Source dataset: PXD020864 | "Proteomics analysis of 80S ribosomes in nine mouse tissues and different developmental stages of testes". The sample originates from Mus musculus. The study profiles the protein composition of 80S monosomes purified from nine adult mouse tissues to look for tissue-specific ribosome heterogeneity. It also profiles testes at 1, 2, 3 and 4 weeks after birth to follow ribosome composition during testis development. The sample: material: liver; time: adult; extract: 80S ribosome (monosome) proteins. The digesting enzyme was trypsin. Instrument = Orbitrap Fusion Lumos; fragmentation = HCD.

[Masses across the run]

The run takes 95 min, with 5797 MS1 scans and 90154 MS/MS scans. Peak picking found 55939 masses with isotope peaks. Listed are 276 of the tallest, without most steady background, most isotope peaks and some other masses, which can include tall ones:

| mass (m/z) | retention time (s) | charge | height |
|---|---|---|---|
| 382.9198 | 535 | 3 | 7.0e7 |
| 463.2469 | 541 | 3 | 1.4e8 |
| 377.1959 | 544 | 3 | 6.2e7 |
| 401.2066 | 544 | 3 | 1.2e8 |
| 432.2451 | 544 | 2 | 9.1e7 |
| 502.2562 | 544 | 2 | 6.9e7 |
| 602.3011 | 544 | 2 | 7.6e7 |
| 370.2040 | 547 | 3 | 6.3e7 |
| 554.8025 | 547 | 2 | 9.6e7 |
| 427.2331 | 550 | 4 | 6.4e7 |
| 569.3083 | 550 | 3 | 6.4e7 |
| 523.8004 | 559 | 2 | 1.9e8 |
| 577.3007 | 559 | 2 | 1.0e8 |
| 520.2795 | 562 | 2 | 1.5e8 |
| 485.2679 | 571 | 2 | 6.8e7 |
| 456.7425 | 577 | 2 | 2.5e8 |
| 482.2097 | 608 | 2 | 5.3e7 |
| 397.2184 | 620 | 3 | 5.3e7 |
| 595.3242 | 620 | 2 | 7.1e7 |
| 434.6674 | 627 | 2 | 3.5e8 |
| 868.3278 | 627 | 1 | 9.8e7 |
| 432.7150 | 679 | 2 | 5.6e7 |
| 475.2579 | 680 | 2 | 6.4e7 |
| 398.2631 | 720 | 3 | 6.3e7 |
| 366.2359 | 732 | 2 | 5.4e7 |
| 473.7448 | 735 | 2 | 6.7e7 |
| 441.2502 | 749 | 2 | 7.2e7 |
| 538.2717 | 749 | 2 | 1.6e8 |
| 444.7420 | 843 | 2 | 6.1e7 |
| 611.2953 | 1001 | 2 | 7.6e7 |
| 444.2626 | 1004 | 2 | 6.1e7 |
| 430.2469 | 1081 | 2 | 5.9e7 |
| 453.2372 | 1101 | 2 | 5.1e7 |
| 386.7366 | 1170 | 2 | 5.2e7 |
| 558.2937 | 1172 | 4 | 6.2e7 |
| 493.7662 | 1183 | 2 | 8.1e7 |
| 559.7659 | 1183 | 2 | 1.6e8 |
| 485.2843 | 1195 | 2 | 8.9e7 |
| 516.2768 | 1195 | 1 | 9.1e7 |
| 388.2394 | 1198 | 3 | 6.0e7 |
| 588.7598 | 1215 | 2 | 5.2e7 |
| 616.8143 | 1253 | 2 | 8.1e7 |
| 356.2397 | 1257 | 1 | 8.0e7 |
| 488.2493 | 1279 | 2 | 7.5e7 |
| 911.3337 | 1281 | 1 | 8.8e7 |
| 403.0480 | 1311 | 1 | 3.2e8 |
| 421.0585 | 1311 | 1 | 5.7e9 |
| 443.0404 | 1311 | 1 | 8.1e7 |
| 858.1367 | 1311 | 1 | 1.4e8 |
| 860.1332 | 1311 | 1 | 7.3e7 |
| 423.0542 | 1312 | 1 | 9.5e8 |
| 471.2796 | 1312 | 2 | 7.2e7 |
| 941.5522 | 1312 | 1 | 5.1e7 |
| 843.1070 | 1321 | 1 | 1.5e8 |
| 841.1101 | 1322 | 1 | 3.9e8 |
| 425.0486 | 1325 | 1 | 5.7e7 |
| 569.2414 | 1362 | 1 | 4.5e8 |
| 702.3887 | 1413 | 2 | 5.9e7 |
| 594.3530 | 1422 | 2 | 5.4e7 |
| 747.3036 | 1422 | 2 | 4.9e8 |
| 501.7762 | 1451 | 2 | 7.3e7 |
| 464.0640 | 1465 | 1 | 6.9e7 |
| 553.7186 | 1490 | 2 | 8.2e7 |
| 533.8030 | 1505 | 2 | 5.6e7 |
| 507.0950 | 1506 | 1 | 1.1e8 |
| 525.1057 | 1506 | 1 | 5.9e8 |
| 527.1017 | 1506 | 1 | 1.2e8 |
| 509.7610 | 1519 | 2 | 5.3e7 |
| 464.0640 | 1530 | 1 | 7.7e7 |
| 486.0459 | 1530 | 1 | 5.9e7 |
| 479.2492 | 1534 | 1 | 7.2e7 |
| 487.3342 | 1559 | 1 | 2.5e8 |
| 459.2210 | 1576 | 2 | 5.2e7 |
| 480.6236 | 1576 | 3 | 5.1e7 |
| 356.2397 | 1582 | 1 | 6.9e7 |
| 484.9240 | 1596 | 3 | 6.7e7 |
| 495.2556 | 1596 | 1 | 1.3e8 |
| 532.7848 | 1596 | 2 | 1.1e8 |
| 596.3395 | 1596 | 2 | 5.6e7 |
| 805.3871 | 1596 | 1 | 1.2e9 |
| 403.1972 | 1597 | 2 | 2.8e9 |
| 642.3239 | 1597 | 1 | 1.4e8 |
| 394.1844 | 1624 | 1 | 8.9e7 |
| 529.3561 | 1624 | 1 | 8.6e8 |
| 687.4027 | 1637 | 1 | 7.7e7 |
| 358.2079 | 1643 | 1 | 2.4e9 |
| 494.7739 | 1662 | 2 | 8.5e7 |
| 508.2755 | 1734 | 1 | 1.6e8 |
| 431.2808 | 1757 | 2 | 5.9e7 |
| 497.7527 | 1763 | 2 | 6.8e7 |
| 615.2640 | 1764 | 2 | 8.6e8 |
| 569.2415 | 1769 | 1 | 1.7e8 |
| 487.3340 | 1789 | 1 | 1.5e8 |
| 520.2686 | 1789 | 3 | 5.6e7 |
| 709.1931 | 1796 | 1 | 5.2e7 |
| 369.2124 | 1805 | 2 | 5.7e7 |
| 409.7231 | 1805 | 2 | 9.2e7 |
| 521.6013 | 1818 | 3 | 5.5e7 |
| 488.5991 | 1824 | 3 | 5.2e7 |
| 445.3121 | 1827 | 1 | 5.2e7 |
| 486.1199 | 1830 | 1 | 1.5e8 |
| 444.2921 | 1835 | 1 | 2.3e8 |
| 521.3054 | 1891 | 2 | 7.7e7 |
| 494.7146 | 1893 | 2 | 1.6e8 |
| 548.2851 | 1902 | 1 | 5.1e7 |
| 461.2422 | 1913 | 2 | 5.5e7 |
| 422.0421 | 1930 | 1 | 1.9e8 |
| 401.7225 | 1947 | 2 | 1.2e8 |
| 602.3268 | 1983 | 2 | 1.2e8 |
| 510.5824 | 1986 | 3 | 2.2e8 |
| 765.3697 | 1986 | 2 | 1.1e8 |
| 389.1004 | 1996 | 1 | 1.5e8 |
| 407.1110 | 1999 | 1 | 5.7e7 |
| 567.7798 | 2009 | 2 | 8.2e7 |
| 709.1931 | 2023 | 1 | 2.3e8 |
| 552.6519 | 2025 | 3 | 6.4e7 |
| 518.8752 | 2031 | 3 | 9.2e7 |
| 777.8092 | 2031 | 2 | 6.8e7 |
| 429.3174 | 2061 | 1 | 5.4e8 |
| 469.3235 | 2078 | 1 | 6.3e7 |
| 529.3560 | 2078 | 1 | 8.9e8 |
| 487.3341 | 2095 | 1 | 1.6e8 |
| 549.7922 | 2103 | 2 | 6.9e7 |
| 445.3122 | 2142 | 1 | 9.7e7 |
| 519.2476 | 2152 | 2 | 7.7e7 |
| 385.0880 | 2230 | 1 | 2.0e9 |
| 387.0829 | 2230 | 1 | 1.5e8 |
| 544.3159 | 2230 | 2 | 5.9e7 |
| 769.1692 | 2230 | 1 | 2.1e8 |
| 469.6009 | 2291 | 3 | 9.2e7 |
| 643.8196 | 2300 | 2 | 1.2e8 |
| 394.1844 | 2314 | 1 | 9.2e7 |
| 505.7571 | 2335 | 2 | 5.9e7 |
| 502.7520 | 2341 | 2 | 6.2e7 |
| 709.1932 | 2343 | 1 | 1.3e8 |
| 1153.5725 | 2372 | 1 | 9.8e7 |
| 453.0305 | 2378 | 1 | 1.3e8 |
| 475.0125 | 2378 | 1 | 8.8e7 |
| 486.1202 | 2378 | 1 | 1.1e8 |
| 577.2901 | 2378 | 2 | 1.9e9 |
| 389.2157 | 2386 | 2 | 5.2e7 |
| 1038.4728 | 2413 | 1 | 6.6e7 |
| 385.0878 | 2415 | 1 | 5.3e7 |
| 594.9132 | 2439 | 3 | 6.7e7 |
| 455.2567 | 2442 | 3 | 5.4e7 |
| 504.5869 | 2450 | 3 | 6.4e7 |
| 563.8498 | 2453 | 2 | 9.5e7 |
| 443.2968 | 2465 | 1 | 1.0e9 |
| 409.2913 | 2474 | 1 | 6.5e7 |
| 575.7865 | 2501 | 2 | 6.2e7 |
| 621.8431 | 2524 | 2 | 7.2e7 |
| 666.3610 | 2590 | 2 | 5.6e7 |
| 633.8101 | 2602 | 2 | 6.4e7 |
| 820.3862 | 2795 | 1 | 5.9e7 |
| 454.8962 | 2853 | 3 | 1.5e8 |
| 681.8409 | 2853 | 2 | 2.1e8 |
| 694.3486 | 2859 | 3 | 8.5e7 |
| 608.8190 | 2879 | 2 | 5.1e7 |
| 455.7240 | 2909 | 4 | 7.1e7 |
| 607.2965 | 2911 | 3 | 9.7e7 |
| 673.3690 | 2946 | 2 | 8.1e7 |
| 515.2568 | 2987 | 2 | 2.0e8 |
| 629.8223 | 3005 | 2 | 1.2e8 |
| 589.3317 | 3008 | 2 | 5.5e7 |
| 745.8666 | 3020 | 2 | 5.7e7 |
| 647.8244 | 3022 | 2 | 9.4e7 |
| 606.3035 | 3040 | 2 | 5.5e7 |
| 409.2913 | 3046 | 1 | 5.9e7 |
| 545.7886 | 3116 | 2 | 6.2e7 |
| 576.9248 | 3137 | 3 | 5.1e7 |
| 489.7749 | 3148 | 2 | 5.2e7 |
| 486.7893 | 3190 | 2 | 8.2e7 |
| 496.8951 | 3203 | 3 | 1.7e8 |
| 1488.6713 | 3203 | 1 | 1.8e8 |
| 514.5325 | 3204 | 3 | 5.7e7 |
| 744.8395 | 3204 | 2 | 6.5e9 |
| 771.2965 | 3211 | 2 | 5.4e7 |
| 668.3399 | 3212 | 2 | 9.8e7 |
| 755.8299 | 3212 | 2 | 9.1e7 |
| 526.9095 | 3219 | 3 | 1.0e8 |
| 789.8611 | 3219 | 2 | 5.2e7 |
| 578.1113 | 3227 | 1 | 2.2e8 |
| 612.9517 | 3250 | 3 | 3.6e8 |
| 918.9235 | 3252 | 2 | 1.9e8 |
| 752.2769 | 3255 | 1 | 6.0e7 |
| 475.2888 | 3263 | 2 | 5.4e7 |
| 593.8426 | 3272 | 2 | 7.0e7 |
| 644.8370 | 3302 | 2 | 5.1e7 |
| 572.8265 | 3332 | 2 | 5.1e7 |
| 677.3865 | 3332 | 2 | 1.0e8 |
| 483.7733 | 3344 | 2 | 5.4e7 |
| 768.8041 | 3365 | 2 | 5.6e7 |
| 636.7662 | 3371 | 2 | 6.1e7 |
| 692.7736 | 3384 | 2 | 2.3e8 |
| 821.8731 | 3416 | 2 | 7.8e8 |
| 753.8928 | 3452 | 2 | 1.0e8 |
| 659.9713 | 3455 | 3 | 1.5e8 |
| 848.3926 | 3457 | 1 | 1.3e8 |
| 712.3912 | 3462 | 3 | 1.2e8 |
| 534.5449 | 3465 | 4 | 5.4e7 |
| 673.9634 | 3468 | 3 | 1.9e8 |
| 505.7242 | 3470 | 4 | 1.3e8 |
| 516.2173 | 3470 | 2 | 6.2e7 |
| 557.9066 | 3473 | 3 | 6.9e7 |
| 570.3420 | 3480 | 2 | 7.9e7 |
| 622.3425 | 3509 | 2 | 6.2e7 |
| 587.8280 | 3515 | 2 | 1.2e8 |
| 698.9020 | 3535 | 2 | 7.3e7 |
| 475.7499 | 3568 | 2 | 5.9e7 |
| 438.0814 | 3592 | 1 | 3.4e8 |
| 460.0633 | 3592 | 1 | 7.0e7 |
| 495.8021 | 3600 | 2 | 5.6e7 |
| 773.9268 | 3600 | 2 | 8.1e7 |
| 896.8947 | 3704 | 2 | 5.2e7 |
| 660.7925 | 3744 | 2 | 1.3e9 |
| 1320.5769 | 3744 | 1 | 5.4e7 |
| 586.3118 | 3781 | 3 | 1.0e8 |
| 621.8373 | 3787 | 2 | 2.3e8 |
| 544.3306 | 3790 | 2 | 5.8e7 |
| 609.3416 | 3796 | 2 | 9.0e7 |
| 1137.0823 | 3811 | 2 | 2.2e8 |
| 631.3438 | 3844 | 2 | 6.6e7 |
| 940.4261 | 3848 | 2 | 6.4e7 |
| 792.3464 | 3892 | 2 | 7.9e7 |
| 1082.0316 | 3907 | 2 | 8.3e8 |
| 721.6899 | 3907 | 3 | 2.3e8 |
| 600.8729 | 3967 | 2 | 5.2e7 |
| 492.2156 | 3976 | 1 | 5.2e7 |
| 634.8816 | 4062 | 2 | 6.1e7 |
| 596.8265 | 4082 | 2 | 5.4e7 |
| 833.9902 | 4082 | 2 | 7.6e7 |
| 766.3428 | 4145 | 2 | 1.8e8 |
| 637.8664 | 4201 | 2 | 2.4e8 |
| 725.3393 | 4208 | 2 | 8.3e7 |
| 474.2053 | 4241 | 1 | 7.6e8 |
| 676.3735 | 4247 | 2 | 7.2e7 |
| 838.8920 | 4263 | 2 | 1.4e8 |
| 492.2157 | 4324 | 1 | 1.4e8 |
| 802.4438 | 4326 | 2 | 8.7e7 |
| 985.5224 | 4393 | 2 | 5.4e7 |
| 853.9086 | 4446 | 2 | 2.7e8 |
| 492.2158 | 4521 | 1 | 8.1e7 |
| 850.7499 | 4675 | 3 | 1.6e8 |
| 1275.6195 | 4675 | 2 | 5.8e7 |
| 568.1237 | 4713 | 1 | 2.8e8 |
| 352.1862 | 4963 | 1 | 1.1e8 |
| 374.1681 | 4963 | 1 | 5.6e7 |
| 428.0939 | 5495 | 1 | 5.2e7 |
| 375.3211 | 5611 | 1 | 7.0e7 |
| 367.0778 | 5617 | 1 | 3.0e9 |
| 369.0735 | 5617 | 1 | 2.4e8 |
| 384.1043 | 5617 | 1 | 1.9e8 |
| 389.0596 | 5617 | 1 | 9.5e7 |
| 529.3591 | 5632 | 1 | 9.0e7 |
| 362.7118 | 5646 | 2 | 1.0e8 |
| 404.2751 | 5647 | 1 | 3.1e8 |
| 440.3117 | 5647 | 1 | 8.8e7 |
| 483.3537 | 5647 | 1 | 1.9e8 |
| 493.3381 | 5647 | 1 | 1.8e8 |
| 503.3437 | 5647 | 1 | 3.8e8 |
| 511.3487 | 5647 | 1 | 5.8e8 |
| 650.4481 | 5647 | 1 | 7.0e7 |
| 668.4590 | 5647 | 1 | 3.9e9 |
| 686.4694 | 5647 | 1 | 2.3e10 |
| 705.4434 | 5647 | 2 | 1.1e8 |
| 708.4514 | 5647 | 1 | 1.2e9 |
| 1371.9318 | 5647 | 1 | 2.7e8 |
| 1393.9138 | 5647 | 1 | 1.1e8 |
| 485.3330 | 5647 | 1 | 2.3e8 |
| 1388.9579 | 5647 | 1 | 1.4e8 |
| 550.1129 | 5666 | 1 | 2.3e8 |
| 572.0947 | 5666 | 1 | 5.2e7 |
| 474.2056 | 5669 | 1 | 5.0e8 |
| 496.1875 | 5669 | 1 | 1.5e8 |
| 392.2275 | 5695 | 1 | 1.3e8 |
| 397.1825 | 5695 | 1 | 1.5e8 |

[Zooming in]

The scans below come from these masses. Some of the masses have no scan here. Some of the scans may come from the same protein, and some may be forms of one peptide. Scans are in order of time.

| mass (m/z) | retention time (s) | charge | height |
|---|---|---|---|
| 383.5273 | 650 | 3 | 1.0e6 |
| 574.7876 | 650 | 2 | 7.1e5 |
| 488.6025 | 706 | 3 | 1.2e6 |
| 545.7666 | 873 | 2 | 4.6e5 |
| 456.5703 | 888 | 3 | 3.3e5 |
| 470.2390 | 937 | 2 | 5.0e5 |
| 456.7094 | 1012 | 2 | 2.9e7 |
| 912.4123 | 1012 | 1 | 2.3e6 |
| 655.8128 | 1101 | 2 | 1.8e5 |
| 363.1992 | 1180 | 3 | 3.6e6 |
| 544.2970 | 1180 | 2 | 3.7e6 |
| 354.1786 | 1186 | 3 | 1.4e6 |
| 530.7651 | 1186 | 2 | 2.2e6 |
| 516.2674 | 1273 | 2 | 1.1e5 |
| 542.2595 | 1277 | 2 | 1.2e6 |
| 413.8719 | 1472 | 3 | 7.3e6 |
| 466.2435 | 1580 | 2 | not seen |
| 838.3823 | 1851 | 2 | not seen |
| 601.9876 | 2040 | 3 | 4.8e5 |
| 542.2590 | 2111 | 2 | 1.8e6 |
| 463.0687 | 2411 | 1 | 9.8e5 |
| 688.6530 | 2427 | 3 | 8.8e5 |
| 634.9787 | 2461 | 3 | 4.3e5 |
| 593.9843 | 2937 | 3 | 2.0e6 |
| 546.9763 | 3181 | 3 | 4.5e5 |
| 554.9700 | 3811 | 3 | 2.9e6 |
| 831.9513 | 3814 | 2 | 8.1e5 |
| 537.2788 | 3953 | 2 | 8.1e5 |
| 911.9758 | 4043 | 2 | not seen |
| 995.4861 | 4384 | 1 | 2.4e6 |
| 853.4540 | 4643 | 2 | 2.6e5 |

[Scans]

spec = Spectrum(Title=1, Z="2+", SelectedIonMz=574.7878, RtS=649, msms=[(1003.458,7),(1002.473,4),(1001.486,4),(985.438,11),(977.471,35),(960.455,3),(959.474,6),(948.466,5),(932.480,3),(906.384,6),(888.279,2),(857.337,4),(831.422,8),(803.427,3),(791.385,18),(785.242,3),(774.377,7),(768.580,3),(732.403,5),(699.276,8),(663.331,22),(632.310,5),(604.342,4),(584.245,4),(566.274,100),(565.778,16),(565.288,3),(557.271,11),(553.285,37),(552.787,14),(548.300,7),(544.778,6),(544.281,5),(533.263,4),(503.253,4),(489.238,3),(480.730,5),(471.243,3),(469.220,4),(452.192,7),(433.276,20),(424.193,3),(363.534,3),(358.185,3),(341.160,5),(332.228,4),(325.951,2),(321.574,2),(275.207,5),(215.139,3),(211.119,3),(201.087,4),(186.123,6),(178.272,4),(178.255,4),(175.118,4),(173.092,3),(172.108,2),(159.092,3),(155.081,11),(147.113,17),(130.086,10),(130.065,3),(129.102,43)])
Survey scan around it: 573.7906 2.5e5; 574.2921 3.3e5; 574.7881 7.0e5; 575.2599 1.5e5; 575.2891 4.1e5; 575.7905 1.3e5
Fragment assignments:
147.113  y(1)
275.207  y(2)
332.228  y(3)
433.276  y(4)
548.300  y(5)
663.331  y(6)
791.385  y(7)
977.471  y(8)
489.238  y(8)++
172.108  b(1)
358.185  b(2)
1002.473  b(8)
129.102  y(1)-H2O
130.086  y(1)-NH3
480.730  y(8)-NH3++
341.160  b(2)-NH3
469.220  b(3)-NH3
584.245  b(4)-NH3
699.276  b(5)-NH3
857.337  b(7)-NH3
985.438  b(8)-NH3
565.778  precursor-H2O++
566.274  precursor-NH3++
186.123  int. GK
159.092  imm(W)
Best candidate: [Carbamyl]-KWQDDTGKK
P(correct): 0.90

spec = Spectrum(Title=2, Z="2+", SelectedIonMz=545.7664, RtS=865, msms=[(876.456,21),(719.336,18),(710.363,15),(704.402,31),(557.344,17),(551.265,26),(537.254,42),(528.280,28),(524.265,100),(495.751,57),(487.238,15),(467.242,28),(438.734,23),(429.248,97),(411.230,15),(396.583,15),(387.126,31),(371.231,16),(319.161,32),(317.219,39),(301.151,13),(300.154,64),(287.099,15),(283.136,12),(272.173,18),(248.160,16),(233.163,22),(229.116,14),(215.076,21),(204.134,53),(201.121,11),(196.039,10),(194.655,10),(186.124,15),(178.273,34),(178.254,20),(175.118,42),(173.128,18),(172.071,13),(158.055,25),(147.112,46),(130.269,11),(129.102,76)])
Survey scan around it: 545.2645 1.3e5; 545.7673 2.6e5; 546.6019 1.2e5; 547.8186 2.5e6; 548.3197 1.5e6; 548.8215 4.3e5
Fragment assignments:
147.112  y(1)
204.134  y(2)
429.248  y(4)
557.344  y(5)
704.402  y(6)
876.456  y(8)
438.734  y(8)++
467.242  y(9)++
495.751  y(10)++
158.055  b(2)
215.076  b(3)
387.126  b(5)
129.102  y(1)-H2O
186.124  y(2)-H2O
487.238  y(10)-NH3++
537.254  precursor-NH3++
172.071  int. GGG
287.099  int. GGGD
Best candidate: [Carbamyl]-GGGGDFKPQGK
P(correct): 0.90

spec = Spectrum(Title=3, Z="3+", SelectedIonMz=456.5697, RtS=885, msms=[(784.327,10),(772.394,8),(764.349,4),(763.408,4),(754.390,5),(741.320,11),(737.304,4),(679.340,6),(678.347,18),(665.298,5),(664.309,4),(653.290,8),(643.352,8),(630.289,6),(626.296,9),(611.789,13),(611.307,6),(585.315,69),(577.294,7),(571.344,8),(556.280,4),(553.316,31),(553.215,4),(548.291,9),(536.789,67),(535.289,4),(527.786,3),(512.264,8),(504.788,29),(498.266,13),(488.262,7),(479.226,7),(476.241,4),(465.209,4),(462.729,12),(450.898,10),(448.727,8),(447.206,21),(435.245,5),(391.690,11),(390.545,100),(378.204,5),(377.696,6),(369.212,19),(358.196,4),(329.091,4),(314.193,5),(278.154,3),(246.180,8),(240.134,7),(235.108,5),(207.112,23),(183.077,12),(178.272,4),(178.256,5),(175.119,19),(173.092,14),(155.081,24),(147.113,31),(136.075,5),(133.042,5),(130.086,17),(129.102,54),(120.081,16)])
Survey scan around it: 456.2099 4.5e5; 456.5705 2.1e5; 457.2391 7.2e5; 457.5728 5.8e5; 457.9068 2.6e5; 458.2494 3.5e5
Fragment assignments:
147.113  y(1)
278.154  y(2)
479.226  y(4)
626.296  y(5)
741.320  y(6)
556.280  y(9)++
314.193  b(5)++
611.307  b(10)++
129.102  y(1)-H2O
130.086  y(1)-NH3
611.789  y(10)-NH3++
240.134  b(2)-NH3
120.081  b(2)-H2O++
450.898  precursor-NH3+++
Best candidate: KQLEKDFNSMK
P(correct): 0.99

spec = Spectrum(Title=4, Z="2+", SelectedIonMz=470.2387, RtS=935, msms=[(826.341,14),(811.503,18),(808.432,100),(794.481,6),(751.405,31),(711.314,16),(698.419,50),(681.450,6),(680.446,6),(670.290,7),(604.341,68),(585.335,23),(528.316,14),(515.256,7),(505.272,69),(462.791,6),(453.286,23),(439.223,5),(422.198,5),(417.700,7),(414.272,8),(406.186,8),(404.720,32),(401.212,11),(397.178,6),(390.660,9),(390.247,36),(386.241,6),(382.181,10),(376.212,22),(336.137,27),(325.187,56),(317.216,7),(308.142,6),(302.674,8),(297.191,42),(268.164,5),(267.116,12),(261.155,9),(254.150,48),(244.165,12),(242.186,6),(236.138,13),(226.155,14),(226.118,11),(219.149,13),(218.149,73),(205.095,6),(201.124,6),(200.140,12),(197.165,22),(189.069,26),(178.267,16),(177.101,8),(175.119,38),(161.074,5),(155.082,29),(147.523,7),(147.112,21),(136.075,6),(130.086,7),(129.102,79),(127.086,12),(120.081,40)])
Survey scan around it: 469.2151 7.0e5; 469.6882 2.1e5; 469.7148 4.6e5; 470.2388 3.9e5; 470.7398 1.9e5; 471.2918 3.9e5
Fragment assignments:
175.119  y(1)
390.247  y(3)
505.272  y(4)
604.341  y(5)
302.674  y(5)++
751.405  y(6)
376.212  y(6)++
808.432  y(7)
404.720  y(7)++
189.069  b(2)
336.137  b(3)
161.074  a(2)
308.142  a(3)
120.081  imm(F)
Best candidate: MGFVDSKR
P(correct): 0.99

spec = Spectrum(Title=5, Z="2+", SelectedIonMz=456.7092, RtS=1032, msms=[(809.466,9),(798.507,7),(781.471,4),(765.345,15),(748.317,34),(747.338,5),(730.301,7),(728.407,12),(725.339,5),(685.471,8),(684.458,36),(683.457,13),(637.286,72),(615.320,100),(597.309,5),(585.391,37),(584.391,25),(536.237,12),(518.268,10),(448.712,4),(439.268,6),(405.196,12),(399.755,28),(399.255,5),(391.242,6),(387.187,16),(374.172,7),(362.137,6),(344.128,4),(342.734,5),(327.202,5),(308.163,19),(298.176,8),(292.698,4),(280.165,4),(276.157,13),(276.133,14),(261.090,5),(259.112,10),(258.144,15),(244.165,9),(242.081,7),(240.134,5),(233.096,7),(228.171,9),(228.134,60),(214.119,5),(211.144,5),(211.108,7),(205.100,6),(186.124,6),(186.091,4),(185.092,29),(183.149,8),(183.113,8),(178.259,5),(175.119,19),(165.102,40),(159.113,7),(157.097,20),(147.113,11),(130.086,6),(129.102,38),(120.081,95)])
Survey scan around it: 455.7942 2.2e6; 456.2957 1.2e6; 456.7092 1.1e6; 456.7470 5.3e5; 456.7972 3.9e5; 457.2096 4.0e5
Fragment assignments:
147.113  y(1)
276.157  y(2)
405.196  y(3)
536.237  y(4)
637.286  y(5)
765.345  y(6)
276.133  b(2)
129.102  y(1)-H2O
130.086  y(1)-NH3
258.144  y(2)-H2O
387.187  y(3)-H2O
747.338  y(6)-H2O
748.317  y(6)-NH3
374.172  y(6)-H2O++
259.112  b(2)-NH3
344.128  int. TME-H2O
362.137  int. TME
120.081  imm(F)
Best candidate: FQTMEEK
P(correct): 0.99

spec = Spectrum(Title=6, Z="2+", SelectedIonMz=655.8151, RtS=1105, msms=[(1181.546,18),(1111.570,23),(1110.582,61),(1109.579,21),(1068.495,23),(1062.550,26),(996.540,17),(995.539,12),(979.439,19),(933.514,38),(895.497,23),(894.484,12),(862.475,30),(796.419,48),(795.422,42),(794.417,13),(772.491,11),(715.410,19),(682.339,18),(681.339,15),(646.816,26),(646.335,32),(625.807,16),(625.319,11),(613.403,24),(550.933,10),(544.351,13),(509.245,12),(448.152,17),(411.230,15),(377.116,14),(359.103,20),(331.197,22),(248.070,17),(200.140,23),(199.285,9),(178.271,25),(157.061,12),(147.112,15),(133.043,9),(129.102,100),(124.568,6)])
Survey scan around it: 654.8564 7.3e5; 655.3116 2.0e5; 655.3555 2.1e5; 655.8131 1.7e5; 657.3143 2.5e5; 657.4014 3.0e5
Fragment assignments:
147.112  y(1)
331.197  y(3)
715.410  y(6)
862.475  y(7)
933.514  y(8)
1062.550  y(9)
248.070  b(2)
377.116  b(3)
448.152  b(4)
979.439  b(8)
129.102  y(1)-H2O
359.103  b(3)-H2O
133.043  a(1)
Best candidate: C[Carbamidomethyl]SEAFVREPSK at M+1
P(correct): 0.99

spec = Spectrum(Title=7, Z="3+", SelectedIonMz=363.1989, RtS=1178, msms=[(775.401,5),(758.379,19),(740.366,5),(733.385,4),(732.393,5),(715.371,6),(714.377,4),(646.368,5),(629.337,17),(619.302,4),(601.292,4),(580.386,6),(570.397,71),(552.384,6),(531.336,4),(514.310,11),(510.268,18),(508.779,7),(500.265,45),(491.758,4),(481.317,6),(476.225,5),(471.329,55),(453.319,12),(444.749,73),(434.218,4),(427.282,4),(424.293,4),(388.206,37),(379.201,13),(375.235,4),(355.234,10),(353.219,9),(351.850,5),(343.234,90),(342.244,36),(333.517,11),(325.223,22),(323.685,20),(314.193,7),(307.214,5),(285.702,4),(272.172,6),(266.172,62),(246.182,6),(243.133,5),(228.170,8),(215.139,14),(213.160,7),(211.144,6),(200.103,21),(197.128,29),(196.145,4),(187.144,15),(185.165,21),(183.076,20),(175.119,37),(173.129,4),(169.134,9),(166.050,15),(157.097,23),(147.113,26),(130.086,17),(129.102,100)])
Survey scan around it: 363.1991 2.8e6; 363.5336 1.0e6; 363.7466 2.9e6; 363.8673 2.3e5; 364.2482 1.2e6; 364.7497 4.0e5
Fragment assignments:
175.119  y(1)
531.336  y(4)
266.172  y(4)++
646.368  y(5)
323.685  y(5)++
775.401  y(6)
388.206  y(6)++
444.749  y(7)++
508.779  y(8)++
200.103  b(2)
314.193  y(2)-NH3
427.282  y(3)-NH3
514.310  y(4)-NH3
629.337  y(5)-NH3
758.379  y(6)-NH3
379.201  y(6)-H2O++
500.265  y(8)-NH3++
183.076  b(2)-NH3
Best candidate: AQIEDSLRR
P(correct): 0.99

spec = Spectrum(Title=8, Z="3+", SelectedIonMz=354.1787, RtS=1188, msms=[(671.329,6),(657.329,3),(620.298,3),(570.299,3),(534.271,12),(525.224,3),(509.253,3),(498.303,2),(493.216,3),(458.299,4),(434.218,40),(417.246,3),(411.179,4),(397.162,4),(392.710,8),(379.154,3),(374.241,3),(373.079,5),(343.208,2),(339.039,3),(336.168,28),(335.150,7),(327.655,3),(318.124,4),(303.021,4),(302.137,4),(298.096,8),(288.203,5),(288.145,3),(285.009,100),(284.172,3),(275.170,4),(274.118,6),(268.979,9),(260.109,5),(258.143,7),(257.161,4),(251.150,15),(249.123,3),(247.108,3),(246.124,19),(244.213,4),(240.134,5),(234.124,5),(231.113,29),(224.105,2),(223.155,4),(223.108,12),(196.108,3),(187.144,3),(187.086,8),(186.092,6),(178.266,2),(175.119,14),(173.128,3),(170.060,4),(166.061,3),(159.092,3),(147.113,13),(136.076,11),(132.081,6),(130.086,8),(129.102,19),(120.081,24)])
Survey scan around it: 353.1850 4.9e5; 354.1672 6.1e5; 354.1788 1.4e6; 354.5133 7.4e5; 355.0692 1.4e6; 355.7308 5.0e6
Fragment assignments:
147.113  y(1)
275.170  y(2)
374.241  y(3)
534.271  y(4)
671.329  y(5)
336.168  y(5)++
392.710  y(6)++
129.102  y(1)-H2O
130.086  y(1)-NH3
257.161  y(2)-H2O
258.143  y(2)-NH3
327.655  y(5)-NH3++
509.253  b(4)-H2O
249.123  a(2)
397.162  int. HC[Carbamidomethyl]V
411.179  int. LHC[Carbamidomethyl]
525.224  int. HC[Carbamidomethyl]VQ
120.081  imm(F)
Best candidate: EFLHC[Carbamidomethyl]VQK
P(correct): 0.99

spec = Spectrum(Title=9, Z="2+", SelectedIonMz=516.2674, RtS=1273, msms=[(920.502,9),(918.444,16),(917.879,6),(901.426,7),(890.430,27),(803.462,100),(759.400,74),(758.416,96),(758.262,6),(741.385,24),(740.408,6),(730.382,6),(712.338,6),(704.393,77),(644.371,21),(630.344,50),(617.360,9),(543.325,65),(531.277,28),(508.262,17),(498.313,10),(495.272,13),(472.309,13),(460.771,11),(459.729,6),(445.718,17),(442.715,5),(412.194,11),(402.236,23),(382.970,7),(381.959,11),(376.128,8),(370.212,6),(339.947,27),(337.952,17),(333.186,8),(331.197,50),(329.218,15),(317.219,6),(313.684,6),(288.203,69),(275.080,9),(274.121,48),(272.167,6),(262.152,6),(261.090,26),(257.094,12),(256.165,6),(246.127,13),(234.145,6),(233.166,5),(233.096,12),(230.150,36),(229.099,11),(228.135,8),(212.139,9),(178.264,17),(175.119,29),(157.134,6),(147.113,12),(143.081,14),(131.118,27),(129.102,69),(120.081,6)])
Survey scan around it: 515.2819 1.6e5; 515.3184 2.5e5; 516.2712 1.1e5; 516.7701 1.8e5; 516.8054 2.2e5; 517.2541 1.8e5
Fragment assignments:
175.119  y(1)
262.152  y(2)
333.186  y(3)
543.325  y(5)
272.167  y(5)++
644.371  y(6)
758.416  y(7)
918.444  y(8)
459.729  y(8)++
274.121  b(2)
313.684  y(6)-H2O++
740.408  y(7)-H2O
741.385  y(7)-NH3
901.426  y(8)-NH3
246.127  a(2)
376.128  int. C[Carbamidomethyl]NT
Best candidate: LC[Carbamidomethyl]NTPLASR
P(correct): 0.99
Apparently also in the isolation window: AAMEVEAPSK (2+, m/z 516.75): b(2) 143.081, y(1) 147.113, y(2) 234.145, y(3) 331.197, y(4) 402.236, y(5) 531.277, y(6) 630.344, y(8) 890.430

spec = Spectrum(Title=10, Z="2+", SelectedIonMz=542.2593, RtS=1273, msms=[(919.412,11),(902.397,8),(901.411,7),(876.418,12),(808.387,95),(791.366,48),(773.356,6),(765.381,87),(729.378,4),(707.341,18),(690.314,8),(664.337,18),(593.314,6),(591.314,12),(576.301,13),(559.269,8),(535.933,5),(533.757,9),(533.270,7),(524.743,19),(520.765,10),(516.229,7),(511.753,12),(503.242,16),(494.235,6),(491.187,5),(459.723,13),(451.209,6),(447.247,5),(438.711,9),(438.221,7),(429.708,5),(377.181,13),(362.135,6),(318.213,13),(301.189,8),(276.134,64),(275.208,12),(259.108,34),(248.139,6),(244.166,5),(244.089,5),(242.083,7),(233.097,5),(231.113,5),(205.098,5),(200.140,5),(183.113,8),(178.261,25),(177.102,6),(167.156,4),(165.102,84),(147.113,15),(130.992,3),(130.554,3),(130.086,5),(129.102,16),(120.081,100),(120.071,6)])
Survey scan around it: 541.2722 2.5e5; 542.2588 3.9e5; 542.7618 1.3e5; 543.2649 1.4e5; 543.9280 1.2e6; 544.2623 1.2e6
Against scan 5, the neutral mass is about 171.10 Da heavier. Recurring here: scan 5's b(2) and y(1). Moved by the same mass: that scan's y(3) to 576.301 (y(4) here), y(4) to 707.341 (y(5) here), y(5) to 808.387 (y(6) here).
Fragment assignments:
147.113  y(1)
318.213  y(2)
576.301  y(4)
707.341  y(5)
808.387  y(6)
276.134  b(2)
377.181  b(3)
129.102  y(1)-H2O
130.086  y(1)-NH3
301.189  y(2)-NH3
559.269  y(4)-NH3
690.314  y(5)-NH3
791.366  y(6)-NH3
459.723  y(7)-H2O++
259.108  b(2)-NH3
248.139  a(2)
205.098  int. TM-CO
233.097  int. TM
362.135  int. TME
120.081  imm(F)
Best candidate: FQTMEEK[Carbamyl]K
P(correct): 0.90

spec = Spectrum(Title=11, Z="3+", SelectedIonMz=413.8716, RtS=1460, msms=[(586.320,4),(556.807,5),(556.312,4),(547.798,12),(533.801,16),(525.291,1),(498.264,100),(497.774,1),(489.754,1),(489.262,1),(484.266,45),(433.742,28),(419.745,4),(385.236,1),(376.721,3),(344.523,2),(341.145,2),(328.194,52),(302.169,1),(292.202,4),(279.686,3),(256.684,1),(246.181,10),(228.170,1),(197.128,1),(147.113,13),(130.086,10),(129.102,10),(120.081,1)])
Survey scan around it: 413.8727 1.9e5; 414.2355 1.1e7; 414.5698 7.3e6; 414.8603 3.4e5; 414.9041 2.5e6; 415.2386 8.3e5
Fragment assignments:
147.113  y(1)
129.102  y(1)-H2O
130.086  y(1)-NH3
120.081  imm(F)
Best candidate: QLEKDFNSMK
P(correct): 0.60

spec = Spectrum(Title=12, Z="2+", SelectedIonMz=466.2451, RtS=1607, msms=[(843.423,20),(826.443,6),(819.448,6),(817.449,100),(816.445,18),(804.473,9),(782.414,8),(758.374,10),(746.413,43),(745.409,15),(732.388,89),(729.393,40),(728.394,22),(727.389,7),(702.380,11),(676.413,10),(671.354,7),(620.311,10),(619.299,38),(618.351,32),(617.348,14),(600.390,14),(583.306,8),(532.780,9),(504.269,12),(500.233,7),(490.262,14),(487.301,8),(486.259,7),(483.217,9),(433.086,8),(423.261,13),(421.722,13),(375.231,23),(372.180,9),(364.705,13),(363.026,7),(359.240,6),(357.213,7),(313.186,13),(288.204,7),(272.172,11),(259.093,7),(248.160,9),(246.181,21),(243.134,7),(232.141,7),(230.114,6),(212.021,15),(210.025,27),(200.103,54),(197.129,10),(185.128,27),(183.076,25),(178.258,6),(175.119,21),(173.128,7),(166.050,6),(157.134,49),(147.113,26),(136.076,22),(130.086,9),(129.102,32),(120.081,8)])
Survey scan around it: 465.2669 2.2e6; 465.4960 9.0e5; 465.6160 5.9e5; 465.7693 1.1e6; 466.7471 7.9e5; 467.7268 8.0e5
Against scan 7, this peptide measures about 156.10 Da lighter. Shared peaks include that scan's b(2) and y(1). Shifted by that mass: scan 7's y(4) to 375.231 (y(3) here), y(5) to 490.262 (y(4) here), y(6) to 619.299 (y(5) here).
Fragment assignments:
175.119  y(1)
288.204  y(2)
375.231  y(3)
490.262  y(4)
619.299  y(5)
732.388  y(6)
200.103  b(2)
313.186  b(3)
843.423  y(7)-NH3
421.722  y(7)-H2O++
183.076  b(2)-NH3
Best candidate: AQIEDSLR
P(correct): 0.99

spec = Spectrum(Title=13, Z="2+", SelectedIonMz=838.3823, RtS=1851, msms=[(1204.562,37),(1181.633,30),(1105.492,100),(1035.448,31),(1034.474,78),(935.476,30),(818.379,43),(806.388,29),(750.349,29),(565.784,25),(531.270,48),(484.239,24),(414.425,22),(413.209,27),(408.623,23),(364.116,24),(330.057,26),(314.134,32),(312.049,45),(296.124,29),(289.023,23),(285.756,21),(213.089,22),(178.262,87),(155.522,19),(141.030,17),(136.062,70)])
Fragment assignments:
531.270  y(4)
818.379  y(7)
1105.492  y(10)
1204.562  y(11)
750.349  y(14)-H2O++
296.124  int. PDT-H2O
314.134  int. PDT
484.239  int. PDTVA
Best candidate: SAPDTVASESAEPVC[Carbamidomethyl]R
P(correct): 0.90

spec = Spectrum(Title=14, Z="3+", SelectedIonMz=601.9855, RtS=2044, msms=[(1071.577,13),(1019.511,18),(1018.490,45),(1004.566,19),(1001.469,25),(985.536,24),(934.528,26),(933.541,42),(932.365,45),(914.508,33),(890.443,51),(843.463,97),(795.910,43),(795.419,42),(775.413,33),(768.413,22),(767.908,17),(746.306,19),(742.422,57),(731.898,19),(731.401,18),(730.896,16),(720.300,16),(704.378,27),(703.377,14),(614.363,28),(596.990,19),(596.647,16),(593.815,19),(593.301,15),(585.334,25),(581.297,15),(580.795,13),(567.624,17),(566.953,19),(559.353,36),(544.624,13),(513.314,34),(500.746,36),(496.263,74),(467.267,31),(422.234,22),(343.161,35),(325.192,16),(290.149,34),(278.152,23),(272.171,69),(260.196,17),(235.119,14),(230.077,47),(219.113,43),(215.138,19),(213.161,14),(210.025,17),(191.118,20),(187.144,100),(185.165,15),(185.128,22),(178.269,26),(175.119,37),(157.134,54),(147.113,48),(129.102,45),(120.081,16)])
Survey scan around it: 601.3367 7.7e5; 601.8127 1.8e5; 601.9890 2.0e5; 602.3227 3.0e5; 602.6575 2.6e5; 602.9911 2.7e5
Fragment assignments:
175.119  y(1)
496.263  y(4)
843.463  y(7)
422.234  y(7)++
1071.577  y(9)
731.401  y(12)++
230.077  b(2)
343.161  b(3)
703.377  b(12)++
731.898  y(12)++ isotope
Best candidate: NDIYVKVEPHLPSHR
P(correct): 0.99

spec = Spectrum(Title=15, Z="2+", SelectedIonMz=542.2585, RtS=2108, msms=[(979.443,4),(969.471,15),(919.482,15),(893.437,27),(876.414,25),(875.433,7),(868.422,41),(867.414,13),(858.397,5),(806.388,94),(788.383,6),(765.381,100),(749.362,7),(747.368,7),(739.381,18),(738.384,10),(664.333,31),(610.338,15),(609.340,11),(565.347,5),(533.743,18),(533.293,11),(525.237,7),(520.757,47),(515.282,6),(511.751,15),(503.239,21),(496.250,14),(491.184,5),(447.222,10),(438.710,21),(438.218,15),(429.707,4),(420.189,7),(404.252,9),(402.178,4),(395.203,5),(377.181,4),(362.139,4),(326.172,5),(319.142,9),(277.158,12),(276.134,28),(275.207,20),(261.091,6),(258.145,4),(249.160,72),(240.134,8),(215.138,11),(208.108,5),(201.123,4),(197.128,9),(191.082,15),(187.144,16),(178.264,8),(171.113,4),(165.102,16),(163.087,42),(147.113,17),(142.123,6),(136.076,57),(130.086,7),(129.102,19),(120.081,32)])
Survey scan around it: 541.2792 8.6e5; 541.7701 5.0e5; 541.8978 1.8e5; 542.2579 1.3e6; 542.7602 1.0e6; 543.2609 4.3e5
Fragment assignments:
147.113  y(1)
275.207  y(2)
404.252  y(3)
533.293  y(4)
664.333  y(5)
765.381  y(6)
893.437  y(7)
447.222  y(7)++
191.082  b(1)
319.142  b(2)
420.189  b(3)
129.102  y(1)-H2O
130.086  y(1)-NH3
515.282  y(4)-H2O
258.145  y(4)-H2O++
747.368  y(6)-H2O
875.433  y(7)-H2O
876.414  y(7)-NH3
438.218  y(7)-H2O++
438.710  y(7)-NH3++
402.178  b(3)-H2O
163.087  a(1)
533.743  precursor-NH3++
362.139  int. TME
491.184  int. TMEE
120.081  imm(F)
Best candidate: [Carbamyl]-FQTMEEKK
P(correct): 0.85

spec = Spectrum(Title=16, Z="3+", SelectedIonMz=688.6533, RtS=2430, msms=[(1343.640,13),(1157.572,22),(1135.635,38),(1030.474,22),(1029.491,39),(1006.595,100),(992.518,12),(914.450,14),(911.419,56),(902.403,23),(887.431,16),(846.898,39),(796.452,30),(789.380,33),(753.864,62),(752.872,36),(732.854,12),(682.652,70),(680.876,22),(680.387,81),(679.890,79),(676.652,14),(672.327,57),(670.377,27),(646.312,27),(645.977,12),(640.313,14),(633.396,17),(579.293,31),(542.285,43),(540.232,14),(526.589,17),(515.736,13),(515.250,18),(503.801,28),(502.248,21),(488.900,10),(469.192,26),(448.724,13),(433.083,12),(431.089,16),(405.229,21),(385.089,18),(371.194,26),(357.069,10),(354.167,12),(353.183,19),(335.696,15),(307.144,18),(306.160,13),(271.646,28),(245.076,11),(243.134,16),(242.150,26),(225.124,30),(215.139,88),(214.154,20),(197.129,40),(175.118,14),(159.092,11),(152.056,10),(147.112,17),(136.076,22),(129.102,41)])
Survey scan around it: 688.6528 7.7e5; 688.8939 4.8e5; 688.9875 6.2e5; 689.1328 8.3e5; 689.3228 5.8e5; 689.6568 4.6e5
Fragment assignments:
175.118  y(1)
306.160  y(2)
405.229  y(3)
542.285  y(4)
271.646  y(4)++
670.377  y(5)
335.696  y(5)++
914.450  y(7)
1029.491  y(8)
515.250  y(8)++
1157.572  y(9)
579.293  y(9)++
1343.640  y(10)
672.327  y(10)++
753.864  y(11)++
789.380  y(12)++
846.898  y(13)++
911.419  y(14)++
243.134  b(2)
448.724  y(7)-H2O++
902.403  y(14)-H2O++
225.124  b(2)-H2O
354.167  b(3)-H2O
469.192  b(4)-H2O
540.232  b(5)-H2O
215.139  a(2)
682.652  precursor-H2O+++
245.076  int. ED
136.076  imm(Y)
159.092  imm(W)
Best candidate: ELEDAYWKDEDKHVMR
P(correct): 0.99

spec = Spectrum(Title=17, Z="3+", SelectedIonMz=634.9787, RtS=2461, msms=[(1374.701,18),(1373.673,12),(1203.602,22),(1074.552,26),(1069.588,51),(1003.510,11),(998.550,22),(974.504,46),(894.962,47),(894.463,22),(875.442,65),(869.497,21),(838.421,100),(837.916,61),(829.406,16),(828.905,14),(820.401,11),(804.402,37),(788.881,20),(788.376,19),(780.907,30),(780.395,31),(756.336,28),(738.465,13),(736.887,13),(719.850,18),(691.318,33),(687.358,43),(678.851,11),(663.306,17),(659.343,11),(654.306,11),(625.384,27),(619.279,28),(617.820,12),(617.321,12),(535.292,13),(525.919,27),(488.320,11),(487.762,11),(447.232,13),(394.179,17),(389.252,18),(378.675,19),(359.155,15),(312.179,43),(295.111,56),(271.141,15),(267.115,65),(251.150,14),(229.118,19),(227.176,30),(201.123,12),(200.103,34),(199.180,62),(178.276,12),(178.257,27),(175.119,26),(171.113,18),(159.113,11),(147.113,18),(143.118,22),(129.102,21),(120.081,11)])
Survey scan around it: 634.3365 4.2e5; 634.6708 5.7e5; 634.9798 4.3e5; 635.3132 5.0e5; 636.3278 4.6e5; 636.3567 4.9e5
Fragment assignments:
175.119  y(1)
447.232  y(4)
619.279  y(6)
756.336  y(7)
378.675  y(7)++
663.306  y(12)++
719.850  y(13)++
788.376  y(14)++
525.919  y(14)+++
837.916  y(15)++
894.463  y(16)++
229.118  b(2)
654.306  y(12)-H2O++
828.905  y(15)-H2O++
829.406  y(15)-NH3++
201.123  a(2)
788.881  y(14)++ isotope
838.421  y(15)++ isotope
Best candidate: DLVHLSHTMLHGDGTNR
P(correct): 0.99

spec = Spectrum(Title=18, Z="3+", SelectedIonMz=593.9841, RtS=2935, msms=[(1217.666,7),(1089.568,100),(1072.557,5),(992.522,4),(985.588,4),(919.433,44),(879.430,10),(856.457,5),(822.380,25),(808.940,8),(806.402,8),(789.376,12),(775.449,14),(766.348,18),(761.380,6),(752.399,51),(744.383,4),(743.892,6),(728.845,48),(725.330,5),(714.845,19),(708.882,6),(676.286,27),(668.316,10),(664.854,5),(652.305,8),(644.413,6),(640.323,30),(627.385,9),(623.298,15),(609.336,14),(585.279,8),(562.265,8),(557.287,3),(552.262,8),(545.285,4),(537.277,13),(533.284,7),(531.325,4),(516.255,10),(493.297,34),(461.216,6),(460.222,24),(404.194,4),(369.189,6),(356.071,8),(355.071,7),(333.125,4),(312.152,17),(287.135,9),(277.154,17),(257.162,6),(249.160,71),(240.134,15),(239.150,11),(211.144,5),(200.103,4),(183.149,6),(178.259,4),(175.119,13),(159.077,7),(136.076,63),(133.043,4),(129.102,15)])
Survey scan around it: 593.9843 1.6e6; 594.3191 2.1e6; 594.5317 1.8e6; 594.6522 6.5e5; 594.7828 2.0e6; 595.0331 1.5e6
Fragment assignments:
175.119  y(1)
537.277  y(4)
652.305  y(5)
766.348  y(6)
879.430  y(7)
992.522  y(8)
1089.568  y(9)
545.285  y(9)++
1217.666  y(10)
609.336  y(10)++
708.882  y(12)++
752.399  y(13)++
808.940  y(14)++
277.154  b(2)
664.854  y(11)-NH3++
743.892  y(13)-NH3++
249.160  a(2)
159.077  int. SA
183.149  int. PL-CO
200.103  int. AQ
211.144  int. PL
257.162  int. QK
287.135  int. SAQ
136.076  imm(Y)
Best candidate: YLSAQKPLLNDSQFR
P(correct): 0.99

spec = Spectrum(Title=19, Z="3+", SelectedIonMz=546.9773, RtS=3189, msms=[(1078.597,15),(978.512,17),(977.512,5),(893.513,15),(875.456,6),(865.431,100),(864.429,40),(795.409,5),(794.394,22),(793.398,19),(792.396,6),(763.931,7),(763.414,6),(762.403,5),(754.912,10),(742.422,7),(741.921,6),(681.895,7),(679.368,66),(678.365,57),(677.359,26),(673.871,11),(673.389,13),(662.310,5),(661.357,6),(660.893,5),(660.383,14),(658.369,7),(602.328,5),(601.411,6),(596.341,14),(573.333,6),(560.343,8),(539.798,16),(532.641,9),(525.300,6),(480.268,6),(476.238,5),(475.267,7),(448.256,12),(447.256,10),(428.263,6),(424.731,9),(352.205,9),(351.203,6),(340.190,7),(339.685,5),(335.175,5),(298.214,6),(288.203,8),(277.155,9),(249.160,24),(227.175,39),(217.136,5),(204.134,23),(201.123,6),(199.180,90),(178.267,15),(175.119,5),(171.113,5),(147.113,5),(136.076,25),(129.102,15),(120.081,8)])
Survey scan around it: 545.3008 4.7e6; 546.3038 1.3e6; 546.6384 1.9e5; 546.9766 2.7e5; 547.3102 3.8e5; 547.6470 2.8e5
Fragment assignments:
147.113  y(1)
204.134  y(2)
447.256  y(4)
560.343  y(5)
893.513  y(8)
1078.597  y(10)
539.798  y(10)++
596.341  y(11)++
681.895  y(12)++
763.414  y(13)++
277.155  b(2)
448.256  b(3)
660.893  b(11)++
129.102  y(1)-H2O
673.389  y(12)-NH3++
754.912  y(13)-NH3++
249.160  a(2)
136.076  imm(Y)
Best candidate: IYK[Carbamyl]IGQGYLIKDGK
P(correct): 0.80
Alternatives: [Carbamyl]-IYKIGQGYLIKDGK, probability 0.10
The peaks do not settle the modification site.

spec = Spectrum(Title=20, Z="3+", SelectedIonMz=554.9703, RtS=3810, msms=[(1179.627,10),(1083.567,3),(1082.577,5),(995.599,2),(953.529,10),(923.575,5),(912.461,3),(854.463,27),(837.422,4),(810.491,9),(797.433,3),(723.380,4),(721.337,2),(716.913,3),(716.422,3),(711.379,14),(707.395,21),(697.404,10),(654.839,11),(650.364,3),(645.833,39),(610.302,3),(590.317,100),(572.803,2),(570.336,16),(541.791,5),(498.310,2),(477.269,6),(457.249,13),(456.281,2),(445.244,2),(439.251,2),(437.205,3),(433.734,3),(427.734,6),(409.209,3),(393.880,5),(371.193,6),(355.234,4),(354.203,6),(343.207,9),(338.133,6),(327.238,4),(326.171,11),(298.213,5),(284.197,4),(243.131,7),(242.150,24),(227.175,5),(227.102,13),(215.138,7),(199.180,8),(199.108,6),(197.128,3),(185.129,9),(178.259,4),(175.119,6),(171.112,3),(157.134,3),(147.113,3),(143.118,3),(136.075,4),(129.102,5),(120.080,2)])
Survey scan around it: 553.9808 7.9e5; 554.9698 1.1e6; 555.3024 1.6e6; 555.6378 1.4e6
Fragment assignments:
175.119  y(1)
343.207  y(3)
457.249  y(4)
570.336  y(5)
707.395  y(6)
354.203  y(6)++
854.463  y(7)
427.734  y(7)++
953.529  y(8)
477.269  y(8)++
1082.577  y(9)
541.791  y(9)++
1179.627  y(10)
590.317  y(10)++
654.839  y(11)++
711.379  y(12)++
242.150  b(3)
355.234  b(4)
645.833  y(11)-H2O++
327.238  a(4)
143.118  int. GL-CO
171.112  int. GL
199.108  int. EP-CO
199.180  int. LL-CO
227.102  int. EP
227.175  int. LL
284.197  int. GLL
326.171  int. PEV
610.302  int. PEVFH
723.380  int. PEVFHL
120.080  imm(F)
Best candidate: AGLLEPEVFHLNPAR
P(correct): 0.99

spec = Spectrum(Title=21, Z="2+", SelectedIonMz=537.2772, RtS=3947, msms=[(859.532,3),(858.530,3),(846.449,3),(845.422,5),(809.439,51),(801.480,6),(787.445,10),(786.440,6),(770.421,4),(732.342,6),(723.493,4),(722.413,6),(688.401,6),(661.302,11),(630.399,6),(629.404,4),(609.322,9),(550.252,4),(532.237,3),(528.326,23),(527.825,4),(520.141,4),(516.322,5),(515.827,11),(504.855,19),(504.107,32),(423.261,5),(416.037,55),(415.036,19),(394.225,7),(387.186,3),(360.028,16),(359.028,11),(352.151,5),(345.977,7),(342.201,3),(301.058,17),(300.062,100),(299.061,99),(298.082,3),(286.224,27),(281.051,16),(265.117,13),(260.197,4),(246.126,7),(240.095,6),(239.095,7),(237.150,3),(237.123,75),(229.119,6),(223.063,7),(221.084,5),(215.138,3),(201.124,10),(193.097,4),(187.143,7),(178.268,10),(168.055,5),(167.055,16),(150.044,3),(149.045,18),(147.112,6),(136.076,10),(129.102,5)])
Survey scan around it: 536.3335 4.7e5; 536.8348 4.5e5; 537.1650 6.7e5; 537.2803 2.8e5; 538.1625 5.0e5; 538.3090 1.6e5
Fragment assignments:
147.112  y(1)
260.197  y(2)
423.261  y(3)
609.322  y(5)
722.413  y(6)
809.439  y(7)
265.117  b(2)
352.151  b(3)
129.102  y(1)-H2O
237.123  a(2)
387.186  int. SLAD
136.076  imm(Y)
Best candidate: TYSLADYLK
P(correct): 0.99

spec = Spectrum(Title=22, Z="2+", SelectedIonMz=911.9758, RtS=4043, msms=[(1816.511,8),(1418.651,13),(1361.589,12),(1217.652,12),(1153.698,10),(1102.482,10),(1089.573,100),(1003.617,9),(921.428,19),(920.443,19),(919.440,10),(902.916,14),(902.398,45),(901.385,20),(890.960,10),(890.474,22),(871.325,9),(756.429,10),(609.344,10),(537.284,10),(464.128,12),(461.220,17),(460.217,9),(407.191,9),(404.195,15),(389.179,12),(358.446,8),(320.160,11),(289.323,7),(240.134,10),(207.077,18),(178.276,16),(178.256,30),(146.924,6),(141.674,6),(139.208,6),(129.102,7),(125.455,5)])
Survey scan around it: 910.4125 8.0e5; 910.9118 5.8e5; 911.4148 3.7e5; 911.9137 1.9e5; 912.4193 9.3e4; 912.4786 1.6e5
Fragment assignments:
537.284  y(4)
1089.573  y(9)
1217.652  y(10)
609.344  y(10)++
207.077  b(1)
320.160  b(2)
407.191  b(3)
389.179  b(3)-H2O
460.217  b(4)-H2O
Best candidate: [Carbamyl]-YLSAQKPLLNDSQFR
P(correct): 0.40

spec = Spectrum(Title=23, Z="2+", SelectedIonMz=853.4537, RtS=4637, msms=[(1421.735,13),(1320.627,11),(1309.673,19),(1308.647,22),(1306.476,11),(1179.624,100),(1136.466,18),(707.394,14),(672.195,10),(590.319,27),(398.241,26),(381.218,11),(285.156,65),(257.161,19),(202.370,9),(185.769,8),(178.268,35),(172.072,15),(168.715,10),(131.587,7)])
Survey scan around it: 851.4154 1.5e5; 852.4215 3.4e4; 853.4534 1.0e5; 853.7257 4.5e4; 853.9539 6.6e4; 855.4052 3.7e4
Fragment assignments:
707.394  y(6)
1179.624  y(10)
590.319  y(10)++
1308.647  y(11)
1421.735  y(12)
172.072  b(2)
285.156  b(3)
398.241  b(4)
257.161  a(3)
Best candidate: [Carbamyl]-AGLLEPEVFHLNPAR
P(correct): 0.40

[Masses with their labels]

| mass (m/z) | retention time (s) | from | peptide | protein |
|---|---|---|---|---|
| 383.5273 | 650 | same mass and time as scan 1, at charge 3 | [Carbamyl]-KWQDDTGKK | Rpl3 |
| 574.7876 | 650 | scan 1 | [Carbamyl]-KWQDDTGKK | Rpl3 |
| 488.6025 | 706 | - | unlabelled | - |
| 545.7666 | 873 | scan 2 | [Carbamyl]-GGGGDFKPQGK | Ncl |
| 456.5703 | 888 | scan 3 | KQLEKDFNSMK | Rpl3 |
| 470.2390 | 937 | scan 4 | MGFVDSKR | Dpp4 |
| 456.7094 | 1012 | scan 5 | FQTMEEK | Rpl3 |
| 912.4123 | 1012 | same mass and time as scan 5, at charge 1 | FQTMEEK | Rpl3 |
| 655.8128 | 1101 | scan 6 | C[Carbamidomethyl]SEAFVREPSK at M+1 | Cpt2 |
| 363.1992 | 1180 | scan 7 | AQIEDSLRR | Ccdc124 |
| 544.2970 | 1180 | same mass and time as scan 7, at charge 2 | AQIEDSLRR | Ccdc124 |
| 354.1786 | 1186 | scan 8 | EFLHC[Carbamidomethyl]VQK | Cpt2 |
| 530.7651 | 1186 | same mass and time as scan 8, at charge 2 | EFLHC[Carbamidomethyl]VQK | Cpt2 |
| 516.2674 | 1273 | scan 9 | LC[Carbamidomethyl]NTPLASR | Zfpl1 |
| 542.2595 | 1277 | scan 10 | FQTMEEK[Carbamyl]K | Rpl3 |
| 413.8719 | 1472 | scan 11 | QLEKDFNSMK (uncertain) | Rpl3, if the peptide is right |
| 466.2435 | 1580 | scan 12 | AQIEDSLR | Ccdc124 |
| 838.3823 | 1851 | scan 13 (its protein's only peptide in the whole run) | SAPDTVASESAEPVC[Carbamidomethyl]R | Usp16 (rests on one peptide) |
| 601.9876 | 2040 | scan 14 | NDIYVKVEPHLPSHR | Dpp4 |
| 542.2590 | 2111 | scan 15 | [Carbamyl]-FQTMEEKK | Rpl3 |
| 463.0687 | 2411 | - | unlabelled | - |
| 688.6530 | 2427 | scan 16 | ELEDAYWKDEDKHVMR | Ccdc124 |
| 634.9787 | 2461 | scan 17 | DLVHLSHTMLHGDGTNR | Cpt2 |
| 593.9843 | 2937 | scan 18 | YLSAQKPLLNDSQFR | Cpt2 |
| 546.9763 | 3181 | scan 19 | IYK[Carbamyl]IGQGYLIKDGK (site uncertain) | Rpl3 |
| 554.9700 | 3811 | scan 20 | AGLLEPEVFHLNPAR | Cpt2 |
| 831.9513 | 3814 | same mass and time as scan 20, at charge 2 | AGLLEPEVFHLNPAR | Cpt2 |
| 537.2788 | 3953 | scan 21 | TYSLADYLK | Dpp4 |
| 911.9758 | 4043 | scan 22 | [Carbamyl]-YLSAQKPLLNDSQFR (only a guess) | Cpt2, if the peptide is right |
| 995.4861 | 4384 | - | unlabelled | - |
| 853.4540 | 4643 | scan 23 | [Carbamyl]-AGLLEPEVFHLNPAR (only a guess) | Cpt2, if the peptide is right |

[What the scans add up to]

- Scans 1, 3, 5, 10, 15 and 19: 5 peptides of Large ribosomal subunit protein uL3 (Rpl3, P27659). These scans cover residues 136-154, 284-297 and 379-386 of its 403 residues. Scan 11 may belong here too.
- Scans 4, 14 and 21: 3 peptides of Dipeptidyl peptidase 4 (Dpp4, P28843). These scans cover residues 40-48, 164-178 and 610-617 of its 760 residues.
- Scans 6, 8, 17, 18 and 20: 5 peptides of Carnitine O-palmitoyltransferase 2, mitochondrial (Cpt2, P52825). These scans cover residues 64-78, 168-182, 334-350, 512-522 and 635-642 of its 658 residues. Scans 22 and 23 may belong here too.
- Scans 7, 12 and 16: 3 peptides of Coiled-coil domain-containing protein 124 (Ccdc124, Q9D8X2). These scans cover residues 33-48 and 97-105 of its 217 residues.